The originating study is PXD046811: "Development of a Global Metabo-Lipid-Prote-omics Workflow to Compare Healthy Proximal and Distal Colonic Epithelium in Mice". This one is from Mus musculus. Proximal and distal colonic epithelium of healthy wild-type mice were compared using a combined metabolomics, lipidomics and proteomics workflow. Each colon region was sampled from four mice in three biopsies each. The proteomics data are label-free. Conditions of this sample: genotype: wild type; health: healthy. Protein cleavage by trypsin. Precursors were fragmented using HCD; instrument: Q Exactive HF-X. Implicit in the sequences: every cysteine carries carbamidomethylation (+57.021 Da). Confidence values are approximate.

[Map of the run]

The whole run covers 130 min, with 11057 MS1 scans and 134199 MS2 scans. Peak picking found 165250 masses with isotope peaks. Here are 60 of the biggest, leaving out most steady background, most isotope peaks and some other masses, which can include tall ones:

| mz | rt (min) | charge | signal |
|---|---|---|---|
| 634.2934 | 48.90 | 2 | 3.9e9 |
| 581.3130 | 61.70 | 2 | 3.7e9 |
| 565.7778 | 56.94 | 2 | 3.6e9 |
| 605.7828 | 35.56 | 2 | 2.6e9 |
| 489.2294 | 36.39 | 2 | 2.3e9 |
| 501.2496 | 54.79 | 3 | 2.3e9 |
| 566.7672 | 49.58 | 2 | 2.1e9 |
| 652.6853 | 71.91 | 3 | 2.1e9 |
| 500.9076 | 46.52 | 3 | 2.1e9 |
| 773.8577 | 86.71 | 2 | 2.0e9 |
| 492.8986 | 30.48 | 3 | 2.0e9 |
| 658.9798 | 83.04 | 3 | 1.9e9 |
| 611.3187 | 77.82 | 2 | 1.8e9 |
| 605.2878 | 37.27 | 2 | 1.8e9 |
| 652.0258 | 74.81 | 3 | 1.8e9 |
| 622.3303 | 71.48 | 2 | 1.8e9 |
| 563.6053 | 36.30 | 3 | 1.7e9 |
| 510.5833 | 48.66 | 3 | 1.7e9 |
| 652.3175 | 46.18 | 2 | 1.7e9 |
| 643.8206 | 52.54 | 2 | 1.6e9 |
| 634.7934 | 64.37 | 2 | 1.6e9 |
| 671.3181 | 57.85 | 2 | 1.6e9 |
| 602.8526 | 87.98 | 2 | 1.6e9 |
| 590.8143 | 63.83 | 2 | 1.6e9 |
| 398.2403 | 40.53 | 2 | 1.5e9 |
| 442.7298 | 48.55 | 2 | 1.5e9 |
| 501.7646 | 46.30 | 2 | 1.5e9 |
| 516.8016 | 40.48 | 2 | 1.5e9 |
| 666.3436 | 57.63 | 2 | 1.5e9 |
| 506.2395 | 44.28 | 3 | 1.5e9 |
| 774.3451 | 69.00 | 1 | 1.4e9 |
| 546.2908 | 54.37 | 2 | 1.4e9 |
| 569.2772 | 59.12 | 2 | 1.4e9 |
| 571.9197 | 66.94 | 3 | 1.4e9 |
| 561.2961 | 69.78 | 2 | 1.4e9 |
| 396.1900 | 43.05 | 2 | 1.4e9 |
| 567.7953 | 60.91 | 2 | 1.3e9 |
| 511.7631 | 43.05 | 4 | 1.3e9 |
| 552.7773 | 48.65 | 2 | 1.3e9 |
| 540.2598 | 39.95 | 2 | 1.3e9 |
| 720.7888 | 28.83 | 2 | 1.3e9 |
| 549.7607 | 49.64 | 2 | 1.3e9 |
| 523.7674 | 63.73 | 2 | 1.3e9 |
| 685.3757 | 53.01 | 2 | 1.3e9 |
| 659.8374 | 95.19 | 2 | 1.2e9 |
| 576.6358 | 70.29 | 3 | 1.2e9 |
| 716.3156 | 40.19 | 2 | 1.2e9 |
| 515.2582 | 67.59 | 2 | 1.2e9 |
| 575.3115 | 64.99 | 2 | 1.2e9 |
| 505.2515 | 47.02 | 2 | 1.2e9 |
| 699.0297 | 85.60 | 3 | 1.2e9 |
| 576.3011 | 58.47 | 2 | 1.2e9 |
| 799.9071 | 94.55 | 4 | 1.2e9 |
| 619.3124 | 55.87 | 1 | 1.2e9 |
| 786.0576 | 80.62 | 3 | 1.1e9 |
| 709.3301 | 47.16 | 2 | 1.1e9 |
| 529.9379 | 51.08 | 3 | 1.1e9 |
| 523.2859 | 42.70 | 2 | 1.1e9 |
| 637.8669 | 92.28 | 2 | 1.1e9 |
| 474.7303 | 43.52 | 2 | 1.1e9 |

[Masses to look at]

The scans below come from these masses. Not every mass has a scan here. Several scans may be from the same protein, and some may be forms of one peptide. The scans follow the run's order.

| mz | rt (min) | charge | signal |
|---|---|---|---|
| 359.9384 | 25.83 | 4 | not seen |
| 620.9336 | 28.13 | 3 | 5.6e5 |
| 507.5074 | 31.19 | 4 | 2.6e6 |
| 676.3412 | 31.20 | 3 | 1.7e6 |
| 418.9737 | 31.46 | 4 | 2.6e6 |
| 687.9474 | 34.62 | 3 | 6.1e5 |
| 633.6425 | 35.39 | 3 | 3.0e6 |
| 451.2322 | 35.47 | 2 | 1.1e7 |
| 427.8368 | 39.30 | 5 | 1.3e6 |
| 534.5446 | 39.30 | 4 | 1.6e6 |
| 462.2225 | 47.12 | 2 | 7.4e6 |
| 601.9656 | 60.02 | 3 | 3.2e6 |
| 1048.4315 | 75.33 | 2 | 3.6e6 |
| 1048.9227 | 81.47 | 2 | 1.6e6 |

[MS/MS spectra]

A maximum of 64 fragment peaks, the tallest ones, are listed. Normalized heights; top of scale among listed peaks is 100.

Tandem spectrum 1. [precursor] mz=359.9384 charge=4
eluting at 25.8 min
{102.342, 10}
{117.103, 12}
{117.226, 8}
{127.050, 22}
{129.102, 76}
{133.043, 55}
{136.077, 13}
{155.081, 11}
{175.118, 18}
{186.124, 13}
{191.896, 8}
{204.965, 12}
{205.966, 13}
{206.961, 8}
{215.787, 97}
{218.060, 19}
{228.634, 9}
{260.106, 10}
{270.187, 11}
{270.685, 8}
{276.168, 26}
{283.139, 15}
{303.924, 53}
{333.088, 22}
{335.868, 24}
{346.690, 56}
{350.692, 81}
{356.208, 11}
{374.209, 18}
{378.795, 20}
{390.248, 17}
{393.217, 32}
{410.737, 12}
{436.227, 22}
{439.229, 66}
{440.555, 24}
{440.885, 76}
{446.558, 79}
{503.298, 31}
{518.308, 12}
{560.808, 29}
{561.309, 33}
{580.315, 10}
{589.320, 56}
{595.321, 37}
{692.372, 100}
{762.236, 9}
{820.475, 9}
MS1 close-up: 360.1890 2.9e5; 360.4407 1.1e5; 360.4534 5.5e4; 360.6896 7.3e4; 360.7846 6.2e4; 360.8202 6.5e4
Best hit: VCGN(+0.98)GKKPGVYTR
Chance of being right: 98%
Protein: Complement factor D (Cfd, P03953)
Fragment assignments: 133.043 is Imm-C(cam), 136.077 is Imm-Y, 155.081 is int. PG, 175.118 is y1, 186.124 is int. GK, 218.060 is int. CG, 260.106 is b2, 276.168 is y2, 333.088 is int. CGN(+0.98), 335.868 is y9+++, 346.690 is y6++, 374.209 is y10+++, 393.217 is y11+++, 410.737 is y7++, 439.229 is y3, 446.558 is y12+++, 503.298 is y9++, 560.808 is y10++, 561.309 is y10++ iso1, 580.315 is y11-H2O++, 589.320 is y11++, 595.321 is y5, 692.372 is y6, 820.475 is y7

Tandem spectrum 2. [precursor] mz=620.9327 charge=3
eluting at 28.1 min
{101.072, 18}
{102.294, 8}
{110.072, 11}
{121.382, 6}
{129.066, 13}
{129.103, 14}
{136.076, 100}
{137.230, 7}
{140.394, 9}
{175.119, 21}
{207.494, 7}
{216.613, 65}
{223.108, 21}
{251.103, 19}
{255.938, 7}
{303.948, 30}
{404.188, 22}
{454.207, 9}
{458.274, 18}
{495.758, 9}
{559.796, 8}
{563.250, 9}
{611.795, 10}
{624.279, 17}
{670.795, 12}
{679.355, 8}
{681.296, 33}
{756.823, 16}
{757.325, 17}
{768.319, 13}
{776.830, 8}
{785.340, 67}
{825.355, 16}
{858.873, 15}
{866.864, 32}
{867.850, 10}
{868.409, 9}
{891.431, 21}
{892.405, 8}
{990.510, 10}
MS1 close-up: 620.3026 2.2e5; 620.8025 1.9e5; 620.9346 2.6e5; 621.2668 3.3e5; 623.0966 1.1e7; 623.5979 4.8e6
Best hit: GAYGGDR(+14.02)GGSGSGSGGYGGDR
Chance of being right: 80%
Protein: TAF15 RNA polymerase II, TATA box binding protein (TBP)-associated factor (Taf15, Q8BQ46), if the peptide is right
Fragment assignments: 101.072 is a2, 129.066 is b2, 136.076 is Imm-Y, 175.119 is y1, 404.188 is y4, 624.279 is y6, 670.795 is y15++, 681.296 is y7, 756.823 is y17++, 757.325 is y17++ iso1, 768.319 is y8, 776.830 is y18-NH3++, 785.340 is y18++, 825.355 is y9, 866.864 is y19++, 892.405 is b10

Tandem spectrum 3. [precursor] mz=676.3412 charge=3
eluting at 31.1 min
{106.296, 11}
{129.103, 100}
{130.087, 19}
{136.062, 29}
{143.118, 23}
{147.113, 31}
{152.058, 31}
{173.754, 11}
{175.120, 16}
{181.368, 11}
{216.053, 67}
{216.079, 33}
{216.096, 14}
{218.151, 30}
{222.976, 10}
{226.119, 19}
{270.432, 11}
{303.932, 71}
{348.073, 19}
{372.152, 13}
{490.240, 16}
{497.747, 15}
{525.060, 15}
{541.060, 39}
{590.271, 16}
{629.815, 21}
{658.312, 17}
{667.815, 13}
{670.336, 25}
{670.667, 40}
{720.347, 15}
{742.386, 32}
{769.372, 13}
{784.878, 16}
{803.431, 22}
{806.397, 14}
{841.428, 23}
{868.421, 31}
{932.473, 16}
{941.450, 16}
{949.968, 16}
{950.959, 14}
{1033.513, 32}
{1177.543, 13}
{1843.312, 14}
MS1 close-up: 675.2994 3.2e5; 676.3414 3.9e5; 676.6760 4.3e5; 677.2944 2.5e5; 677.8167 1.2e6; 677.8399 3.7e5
Best hit: KGPENKDPQTESQQLEAK
Chance of being right: 90%
Protein: BAG family molecular chaperone regulator 3 (Bag3, Q9JLV1)
Fragment assignments: 129.103 is y1-H2O, 130.087 is y1-NH3, 147.113 is y1, 218.151 is y2, 497.747 is b9++, 629.815 is y11++, 670.336 is p-H2O+++, 670.667 is p-NH3+++, 720.347 is b13++, 742.386 is y13-H2O++, 769.372 is b7, 803.431 is y7, 932.473 is y8, 941.450 is y17-NH3++, 949.968 is y17++, 1033.513 is y9

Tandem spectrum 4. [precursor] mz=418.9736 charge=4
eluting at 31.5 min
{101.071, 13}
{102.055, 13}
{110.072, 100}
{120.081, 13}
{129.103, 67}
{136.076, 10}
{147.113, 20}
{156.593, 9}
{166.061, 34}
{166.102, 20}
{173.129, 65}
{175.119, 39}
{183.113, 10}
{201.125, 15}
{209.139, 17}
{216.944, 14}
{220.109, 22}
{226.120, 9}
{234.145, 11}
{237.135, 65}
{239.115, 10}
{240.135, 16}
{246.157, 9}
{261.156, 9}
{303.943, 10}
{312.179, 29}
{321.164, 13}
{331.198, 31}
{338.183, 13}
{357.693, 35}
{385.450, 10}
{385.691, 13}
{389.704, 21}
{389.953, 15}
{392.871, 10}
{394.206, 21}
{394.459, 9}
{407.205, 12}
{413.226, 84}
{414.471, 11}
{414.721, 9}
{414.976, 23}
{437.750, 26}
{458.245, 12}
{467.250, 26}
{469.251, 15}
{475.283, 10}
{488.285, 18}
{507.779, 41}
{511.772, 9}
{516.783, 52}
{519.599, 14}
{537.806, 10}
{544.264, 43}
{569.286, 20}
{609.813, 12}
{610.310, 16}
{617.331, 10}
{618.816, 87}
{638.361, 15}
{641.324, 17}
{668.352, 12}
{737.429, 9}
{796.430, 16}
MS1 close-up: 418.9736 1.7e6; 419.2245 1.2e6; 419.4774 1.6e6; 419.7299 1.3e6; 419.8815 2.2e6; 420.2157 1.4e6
Best hit: VHTVVDRPQPMTHR
Chance of being right: 99%
Protein: BAG family molecular chaperone regulator 3 (Bag3, Q9JLV1)
Fragment assignments: 101.071 is Imm-Q, 110.072 is Imm-H, 156.593 is y2++, 173.129 is int. TV-CO, 175.119 is y1, 183.113 is int. TV-H2O, 201.125 is int. TV, 209.139 is a2, 226.120 is int. PQ, 237.135 is b2, 239.115 is int. HT, 312.179 is y2, 321.164 is y5++, 338.183 is b3, 394.206 is y13++++, 394.459 is y13++++ iso1, 413.226 is y3, 414.471 is p-H2O++++, 414.721 is p-NH3++++, 507.779 is b9-H2O++, 511.772 is y8++, 516.783 is b9++, 544.264 is y4, 569.286 is y9++, 609.813 is y10-H2O++, 610.310 is y10-NH3++, 618.816 is y10++, 641.324 is y5, 668.352 is y11++

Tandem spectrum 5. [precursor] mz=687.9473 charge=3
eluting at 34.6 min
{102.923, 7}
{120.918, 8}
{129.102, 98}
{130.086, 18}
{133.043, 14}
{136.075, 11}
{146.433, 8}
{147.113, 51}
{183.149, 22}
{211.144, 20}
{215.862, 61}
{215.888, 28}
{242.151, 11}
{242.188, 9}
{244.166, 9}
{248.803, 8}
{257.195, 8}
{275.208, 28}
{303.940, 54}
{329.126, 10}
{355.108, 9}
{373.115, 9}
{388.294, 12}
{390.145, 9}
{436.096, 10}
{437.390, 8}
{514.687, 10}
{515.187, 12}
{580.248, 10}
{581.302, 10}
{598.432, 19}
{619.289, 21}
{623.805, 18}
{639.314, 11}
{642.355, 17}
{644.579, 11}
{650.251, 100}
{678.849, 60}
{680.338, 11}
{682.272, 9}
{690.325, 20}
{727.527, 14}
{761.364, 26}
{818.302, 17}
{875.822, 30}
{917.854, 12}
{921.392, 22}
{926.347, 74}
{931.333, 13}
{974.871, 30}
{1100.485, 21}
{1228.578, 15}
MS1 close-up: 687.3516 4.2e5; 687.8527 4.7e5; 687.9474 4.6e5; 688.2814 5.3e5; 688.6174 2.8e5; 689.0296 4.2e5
Best hit: LPTDCCHEQCAAGCTGPK
Chance of being right: 99%
Protein: Receptor tyrosine-protein kinase erbB-2 (Erbb2, P70424)
Fragment assignments: 129.102 is y1-H2O, 130.086 is y1-NH3, 133.043 is Imm-C(cam), 147.113 is y1, 183.149 is a2, 211.144 is b2, 244.166 is y2, 390.145 is int. AGCT, 436.096 is int. DCC, 619.289 is y6, 650.251 is y17+++, 682.272 is p-NH3+++, 690.325 is y7, 761.364 is y8, 818.302 is y14++, 875.822 is y15++, 921.392 is y9, 926.347 is y16++, 974.871 is y17++

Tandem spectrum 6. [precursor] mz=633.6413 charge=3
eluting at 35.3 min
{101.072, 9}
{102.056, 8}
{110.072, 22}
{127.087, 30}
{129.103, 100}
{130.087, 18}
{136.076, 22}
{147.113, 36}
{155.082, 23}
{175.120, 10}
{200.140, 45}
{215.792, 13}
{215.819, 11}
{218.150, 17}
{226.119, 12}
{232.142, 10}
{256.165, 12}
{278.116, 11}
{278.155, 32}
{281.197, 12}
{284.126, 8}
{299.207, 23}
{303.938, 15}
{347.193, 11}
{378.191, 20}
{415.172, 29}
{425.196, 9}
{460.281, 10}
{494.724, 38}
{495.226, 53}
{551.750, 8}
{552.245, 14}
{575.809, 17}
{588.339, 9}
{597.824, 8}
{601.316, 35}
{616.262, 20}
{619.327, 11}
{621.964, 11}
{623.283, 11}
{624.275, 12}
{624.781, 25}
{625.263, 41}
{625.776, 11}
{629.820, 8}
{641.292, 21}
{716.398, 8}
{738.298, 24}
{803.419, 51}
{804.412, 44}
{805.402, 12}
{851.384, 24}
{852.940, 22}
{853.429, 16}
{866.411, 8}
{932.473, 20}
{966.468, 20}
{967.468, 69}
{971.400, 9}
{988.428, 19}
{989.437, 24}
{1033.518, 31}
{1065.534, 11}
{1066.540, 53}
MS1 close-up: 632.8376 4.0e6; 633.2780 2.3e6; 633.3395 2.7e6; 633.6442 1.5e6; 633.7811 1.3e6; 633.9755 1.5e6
Against scan 3, the neutral mass is about 128.10 Da lighter. Recurring here: that scan's y1, y2, y7, y8, y9 and y11++.
Best hit: GPENKDPQTESQQLEAK
Chance of being right: 99%
Protein: BAG family molecular chaperone regulator 3 (Bag3, Q9JLV1)
Fragment assignments: 101.072 is Imm-Q, 102.056 is Imm-E, 127.087 is a2, 129.103 is y1-H2O, 130.087 is y1-NH3, 147.113 is y1, 155.082 is b2, 200.140 is y2-H2O, 218.150 is y2, 284.126 is b3, 347.193 is y3, 425.196 is b8-NH3++, 460.281 is y4, 588.339 is y5, 623.283 is b6-H2O, 629.820 is y11++, 641.292 is b6, 716.398 is y6, 803.419 is y7, 866.411 is b8, 932.473 is y8, 1033.518 is y9

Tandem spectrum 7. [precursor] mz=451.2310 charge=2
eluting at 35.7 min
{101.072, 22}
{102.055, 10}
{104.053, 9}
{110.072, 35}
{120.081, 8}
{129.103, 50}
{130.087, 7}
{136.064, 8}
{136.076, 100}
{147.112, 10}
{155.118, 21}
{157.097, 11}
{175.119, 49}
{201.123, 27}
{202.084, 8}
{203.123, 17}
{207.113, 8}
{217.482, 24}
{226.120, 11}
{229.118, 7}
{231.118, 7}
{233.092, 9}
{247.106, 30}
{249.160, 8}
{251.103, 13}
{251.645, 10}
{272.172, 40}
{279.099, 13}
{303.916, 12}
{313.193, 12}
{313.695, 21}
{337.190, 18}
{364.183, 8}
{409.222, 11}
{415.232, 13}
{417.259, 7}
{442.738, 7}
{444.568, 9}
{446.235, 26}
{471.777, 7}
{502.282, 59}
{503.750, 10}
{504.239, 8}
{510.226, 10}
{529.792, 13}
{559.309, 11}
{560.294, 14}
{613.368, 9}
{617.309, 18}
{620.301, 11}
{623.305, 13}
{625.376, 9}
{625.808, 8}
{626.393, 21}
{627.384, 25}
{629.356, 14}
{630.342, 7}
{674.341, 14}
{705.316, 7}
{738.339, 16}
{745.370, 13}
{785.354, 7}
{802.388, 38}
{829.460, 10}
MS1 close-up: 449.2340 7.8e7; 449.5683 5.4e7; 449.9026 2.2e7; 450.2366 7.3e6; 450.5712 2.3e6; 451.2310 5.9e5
Best hit: VGQDPVMR
Chance of being right: 99%
Protein: Single-stranded DNA-binding protein, mitochondrial (Ssbp1, Q9CYR0)
Fragment assignments: 101.072 is Imm-Q, 104.053 is Imm-M, 129.103 is a2, 157.097 is b2, 175.119 is y1, 251.645 is y4++, 364.183 is y6-H2O++, 502.282 is y4, 617.309 is y5, 745.370 is y6, 802.388 is y7

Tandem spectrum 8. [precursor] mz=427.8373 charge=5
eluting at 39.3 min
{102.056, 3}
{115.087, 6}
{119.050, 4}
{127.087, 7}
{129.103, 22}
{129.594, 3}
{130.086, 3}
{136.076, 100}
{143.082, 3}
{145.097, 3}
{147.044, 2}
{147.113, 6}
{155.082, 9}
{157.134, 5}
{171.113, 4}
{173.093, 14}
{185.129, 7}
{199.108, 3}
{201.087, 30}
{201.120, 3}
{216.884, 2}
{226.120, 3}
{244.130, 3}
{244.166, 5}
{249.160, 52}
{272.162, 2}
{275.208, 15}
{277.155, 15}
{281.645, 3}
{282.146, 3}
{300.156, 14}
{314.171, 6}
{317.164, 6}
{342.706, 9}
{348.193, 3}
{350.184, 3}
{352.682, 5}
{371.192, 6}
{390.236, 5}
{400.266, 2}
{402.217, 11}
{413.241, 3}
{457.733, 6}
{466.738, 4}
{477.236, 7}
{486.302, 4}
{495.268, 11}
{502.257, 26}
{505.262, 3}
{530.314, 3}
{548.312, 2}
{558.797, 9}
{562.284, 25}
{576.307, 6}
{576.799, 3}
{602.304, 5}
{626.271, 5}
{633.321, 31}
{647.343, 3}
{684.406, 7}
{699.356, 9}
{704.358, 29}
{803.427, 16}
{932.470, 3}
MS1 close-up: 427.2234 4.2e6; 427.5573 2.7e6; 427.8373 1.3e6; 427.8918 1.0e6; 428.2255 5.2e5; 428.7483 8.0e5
Best hit: KTGKPMINLYTDKDTGKPK
Chance of being right: 90%
Protein: TAF15 RNA polymerase II, TATA box binding protein (TBP)-associated factor (Taf15, Q8BQ46)
Fragment assignments: 129.103 is y1-H2O, 130.086 is y1-NH3, 136.076 is Imm-Y, 147.113 is y1, 244.166 is y2, 402.217 is y18^5, 495.268 is y9++, 576.799 is y10++, 803.427 is b14++
Likely co-fragmented peptide: YLAEVAAGDDKK, 3+, precursor 427.22. Ions: 275.208 is y2, 277.155 is b2, 348.193 is b3, 390.236 is y3, 477.236 is b4, 505.262 is y4, 562.284 is y5, 576.307 is b5, 633.321 is y6, 647.343 is b6, 704.358 is y7, 932.470 is y9

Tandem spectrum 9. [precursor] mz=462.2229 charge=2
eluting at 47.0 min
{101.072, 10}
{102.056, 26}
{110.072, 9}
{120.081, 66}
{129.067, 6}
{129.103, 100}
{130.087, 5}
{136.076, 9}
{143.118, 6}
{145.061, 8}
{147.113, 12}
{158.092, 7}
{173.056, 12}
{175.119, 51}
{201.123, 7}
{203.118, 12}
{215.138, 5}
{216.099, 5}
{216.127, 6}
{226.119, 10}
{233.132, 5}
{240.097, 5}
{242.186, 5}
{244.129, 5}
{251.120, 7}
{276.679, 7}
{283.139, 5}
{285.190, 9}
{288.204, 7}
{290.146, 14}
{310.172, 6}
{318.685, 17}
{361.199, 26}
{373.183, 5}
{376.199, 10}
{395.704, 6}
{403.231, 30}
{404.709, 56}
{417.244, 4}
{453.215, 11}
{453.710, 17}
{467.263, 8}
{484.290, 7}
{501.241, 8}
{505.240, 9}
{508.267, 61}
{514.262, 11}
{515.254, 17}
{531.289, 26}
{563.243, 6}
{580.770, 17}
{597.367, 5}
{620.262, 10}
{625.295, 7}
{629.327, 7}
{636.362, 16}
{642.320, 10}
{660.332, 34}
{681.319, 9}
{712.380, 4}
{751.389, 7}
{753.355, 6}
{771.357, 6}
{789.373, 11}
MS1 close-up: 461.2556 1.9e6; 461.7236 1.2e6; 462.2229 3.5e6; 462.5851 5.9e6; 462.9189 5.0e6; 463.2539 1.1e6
Best hit: DGDKFWR
Chance of being right: 99%
Protein: U6 snRNA-associated Sm-like protein LSm4 (Lsm4, Q9QXA5)
Fragment assignments: 120.081 is Imm-F, 145.061 is a2, 158.092 is y1-NH3, 173.056 is b2, 175.119 is y1, 244.129 is int. DK, 310.172 is y4-NH3++, 318.685 is y4++, 361.199 is y2, 376.199 is y5++, 395.704 is y6-H2O++, 404.709 is y6++, 453.215 is p-H2O++, 453.710 is p-NH3++, 508.267 is y3, 563.243 is b5, 636.362 is y4, 751.389 is y5
Likely co-fragmented peptide: LKQNLEEQLDR, 3+, precursor 462.59. Ions: 242.186 is b2, 290.146 is y2, 403.231 is y3, 484.290 is b4, 531.289 is y4, 660.332 is y5, 789.373 is y6

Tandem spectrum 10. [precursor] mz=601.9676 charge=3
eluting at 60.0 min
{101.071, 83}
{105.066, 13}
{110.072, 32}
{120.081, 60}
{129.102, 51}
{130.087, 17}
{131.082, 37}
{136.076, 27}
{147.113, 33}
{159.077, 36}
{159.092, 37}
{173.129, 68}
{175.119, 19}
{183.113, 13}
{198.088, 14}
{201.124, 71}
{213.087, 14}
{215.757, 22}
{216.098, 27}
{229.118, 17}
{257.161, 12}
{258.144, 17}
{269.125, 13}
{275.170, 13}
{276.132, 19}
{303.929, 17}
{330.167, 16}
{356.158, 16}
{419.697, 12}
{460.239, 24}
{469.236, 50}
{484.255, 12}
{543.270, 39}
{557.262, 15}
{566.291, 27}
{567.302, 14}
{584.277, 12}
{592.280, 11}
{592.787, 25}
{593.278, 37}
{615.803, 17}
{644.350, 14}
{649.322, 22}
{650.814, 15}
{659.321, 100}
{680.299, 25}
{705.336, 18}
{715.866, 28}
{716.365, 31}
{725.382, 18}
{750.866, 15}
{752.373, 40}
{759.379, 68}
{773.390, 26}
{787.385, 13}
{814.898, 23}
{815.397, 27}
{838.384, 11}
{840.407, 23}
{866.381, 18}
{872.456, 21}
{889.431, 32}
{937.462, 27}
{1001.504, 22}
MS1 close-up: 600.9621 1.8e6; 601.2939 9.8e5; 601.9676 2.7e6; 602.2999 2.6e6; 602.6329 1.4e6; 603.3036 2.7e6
Best hit: ASQSISNNLHWYQQK
Chance of being right: 99%
Protein: Immunoglobulin kappa chain variable 5-43 (Igkv5-43, A0A0B4J1J2)
Fragment assignments: 101.071 is Imm-Q, 110.072 is Imm-H, 129.102 is y1-H2O, 130.087 is y1-NH3, 131.082 is a2, 136.076 is Imm-Y, 147.113 is y1, 159.077 is b2, 159.092 is Imm-W, 173.129 is int. SI-CO, 183.113 is int. SI-H2O, 198.088 is int. SQ-H2O, 201.124 is int. SI, 216.098 is int. SQ, 257.161 is y2-H2O, 258.144 is y2-NH3, 269.125 is b3-H2O, 275.170 is y2, 356.158 is b4-H2O, 469.236 is b5-H2O, 557.262 is b6-NH3, 566.291 is y4, 615.803 is y9++, 659.321 is y10++, 715.866 is y11++, 716.365 is y11++ iso1, 750.866 is y12-NH3++, 752.373 is y5, 759.379 is y12++, 814.898 is y13-NH3++, 815.397 is y13-NH3++ iso1, 889.431 is y6

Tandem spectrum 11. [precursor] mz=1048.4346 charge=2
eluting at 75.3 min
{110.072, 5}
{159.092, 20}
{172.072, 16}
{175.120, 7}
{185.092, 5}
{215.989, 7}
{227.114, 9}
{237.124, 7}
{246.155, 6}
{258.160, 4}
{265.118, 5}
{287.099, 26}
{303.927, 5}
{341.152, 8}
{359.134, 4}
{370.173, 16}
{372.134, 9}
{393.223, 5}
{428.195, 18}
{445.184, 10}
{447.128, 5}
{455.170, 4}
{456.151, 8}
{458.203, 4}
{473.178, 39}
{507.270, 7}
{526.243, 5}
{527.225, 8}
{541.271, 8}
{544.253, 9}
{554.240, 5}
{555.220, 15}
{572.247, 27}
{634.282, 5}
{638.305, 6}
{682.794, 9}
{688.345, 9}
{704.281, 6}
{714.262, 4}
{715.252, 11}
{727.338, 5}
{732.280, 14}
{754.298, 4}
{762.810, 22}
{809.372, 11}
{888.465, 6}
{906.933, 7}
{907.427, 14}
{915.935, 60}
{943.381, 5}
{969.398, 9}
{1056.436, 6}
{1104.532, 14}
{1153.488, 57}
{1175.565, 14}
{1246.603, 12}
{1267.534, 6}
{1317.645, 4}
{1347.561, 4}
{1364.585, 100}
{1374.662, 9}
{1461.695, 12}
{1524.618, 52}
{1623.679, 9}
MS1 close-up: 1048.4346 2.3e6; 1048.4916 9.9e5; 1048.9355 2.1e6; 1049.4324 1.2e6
Best hit: NGDWVCPNPSCGNMNFAR
Chance of being right: 99%
Protein: TAF15 RNA polymerase II, TATA box binding protein (TBP)-associated factor (Taf15, Q8BQ46)
Fragment assignments: 159.092 is Imm-W, 172.072 is b2, 175.120 is y1, 185.092 is int. PS, 246.155 is y2, 287.099 is b3, 359.134 is int. GDW, 372.134 is int. CPN, 393.223 is y3, 445.184 is a4, 455.170 is b4-H2O, 456.151 is b4-NH3, 458.203 is int. GDWV, 473.178 is b4, 507.270 is y4, 544.253 is a5, 554.240 is b5-H2O, 555.220 is b5-NH3, 572.247 is b5, 638.305 is y5, 682.794 is y12++, 704.281 is a6, 714.262 is b6-H2O, 715.252 is b6-NH3, 732.280 is b6, 754.298 is y13-NH3++, 762.810 is y13++, 809.372 is y7, 943.381 is b8, 969.398 is y8, 1056.436 is y9, 1153.488 is y10, 1267.534 is y11, 1347.561 is y12-NH3, 1364.585 is y12, 1524.618 is y13, 1623.679 is y14

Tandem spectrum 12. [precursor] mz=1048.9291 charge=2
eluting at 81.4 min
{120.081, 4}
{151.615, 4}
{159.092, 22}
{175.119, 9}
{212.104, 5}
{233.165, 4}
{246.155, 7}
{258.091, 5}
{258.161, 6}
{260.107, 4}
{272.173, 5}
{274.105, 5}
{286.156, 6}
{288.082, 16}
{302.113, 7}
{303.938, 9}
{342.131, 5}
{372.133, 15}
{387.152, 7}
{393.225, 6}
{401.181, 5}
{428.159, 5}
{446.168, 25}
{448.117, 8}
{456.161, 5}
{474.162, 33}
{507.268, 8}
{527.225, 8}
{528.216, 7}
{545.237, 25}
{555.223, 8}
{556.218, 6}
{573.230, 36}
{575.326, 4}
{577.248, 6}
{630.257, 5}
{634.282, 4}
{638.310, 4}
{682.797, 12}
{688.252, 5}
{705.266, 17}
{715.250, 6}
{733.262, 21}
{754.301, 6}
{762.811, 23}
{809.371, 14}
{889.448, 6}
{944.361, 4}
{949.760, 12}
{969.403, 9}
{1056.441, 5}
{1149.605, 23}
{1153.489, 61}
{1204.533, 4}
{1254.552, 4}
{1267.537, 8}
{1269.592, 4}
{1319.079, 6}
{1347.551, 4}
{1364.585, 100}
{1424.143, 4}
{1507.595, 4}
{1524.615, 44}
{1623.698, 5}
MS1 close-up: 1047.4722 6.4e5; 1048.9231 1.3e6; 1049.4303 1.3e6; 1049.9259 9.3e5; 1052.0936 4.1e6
Against scan 11, the neutral mass is about 0.99 Da heavier. The peaks in common include that scan's y9, y10, y11, y12, y12++, y13, y13++ and y14. Shifted by that mass: scan 11's b3 to 288.082, b4 to 474.162, b5 to 573.230, b6 to 733.262, b8 to 944.361.
Best hit: N(+0.98)GDWVCPNPSCGNMNFAR
Chance of being right: 98%
Protein: TAF15 RNA polymerase II, TATA box binding protein (TBP)-associated factor (Taf15, Q8BQ46)
Fragment assignments: 120.081 is Imm-F, 159.092 is Imm-W, 175.119 is y1, 212.104 is int. PN, 246.155 is y2, 258.091 is int. CP, 258.161 is int. WV-CO, 260.107 is int. VC, 286.156 is int. WV, 288.082 is b3, 302.113 is int. DW, 372.133 is int. CPN, 393.225 is y3, 401.181 is int. DWV, 446.168 is a4, 474.162 is b4, 507.268 is y4, 545.237 is a5, 555.223 is b5-H2O, 556.218 is int. PNPSC, 573.230 is b5, 577.248 is y10++, 638.310 is y5, 682.797 is y12++, 705.266 is a6, 715.250 is b6-H2O, 733.262 is b6, 754.301 is y13-NH3++, 762.811 is y13++, 809.371 is y7, 944.361 is b8, 969.403 is y8, 1056.441 is y9, 1153.489 is y10, 1267.537 is y11, 1347.551 is y12-NH3, 1364.585 is y12, 1507.595 is y13-NH3, 1524.615 is y13, 1623.698 is y14

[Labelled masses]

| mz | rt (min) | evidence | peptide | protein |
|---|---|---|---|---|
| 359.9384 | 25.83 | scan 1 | VCGN(+0.98)GKKPGVYTR | Cfd |
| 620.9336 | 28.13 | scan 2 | GAYGGDR(+14.02)GGSGSGSGGYGGDR (uncertain) | Taf15, if the peptide is right |
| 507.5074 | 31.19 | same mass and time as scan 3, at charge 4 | KGPENKDPQTESQQLEAK | Bag3 |
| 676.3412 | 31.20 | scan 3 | KGPENKDPQTESQQLEAK | Bag3 |
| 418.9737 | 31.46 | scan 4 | VHTVVDRPQPMTHR | Bag3 |
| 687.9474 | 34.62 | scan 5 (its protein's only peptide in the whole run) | LPTDCCHEQCAAGCTGPK | Erbb2 (rests on one peptide) |
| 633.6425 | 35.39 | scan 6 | GPENKDPQTESQQLEAK | Bag3 |
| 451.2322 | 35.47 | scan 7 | VGQDPVMR | Ssbp1 |
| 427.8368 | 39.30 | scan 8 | KTGKPMINLYTDKDTGKPK | Taf15 |
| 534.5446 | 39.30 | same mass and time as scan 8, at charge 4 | KTGKPMINLYTDKDTGKPK | Taf15 |
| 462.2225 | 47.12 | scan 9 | DGDKFWR | Lsm4 |
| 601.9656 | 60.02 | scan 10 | ASQSISNNLHWYQQK | Igkv5-43 |
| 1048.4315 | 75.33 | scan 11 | NGDWVCPNPSCGNMNFAR | Taf15 |
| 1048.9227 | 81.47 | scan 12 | N(+0.98)GDWVCPNPSCGNMNFAR | Taf15 |

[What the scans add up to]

- Scans 3, 4 and 6: 3 peptides of BAG family molecular chaperone regulator 3 (Bag3, Q9JLV1). These scans cover residues 301-314 and 540-557 of its 577 residues.
- Scans 8, 11 and 12: 2 peptides of TAF15 RNA polymerase II, TATA box binding protein (TBP)-associated factor (Taf15, Q8BQ46). These scans cover residues 263-281 and 353-370 of its 557 residues. Scan 2 may belong here too.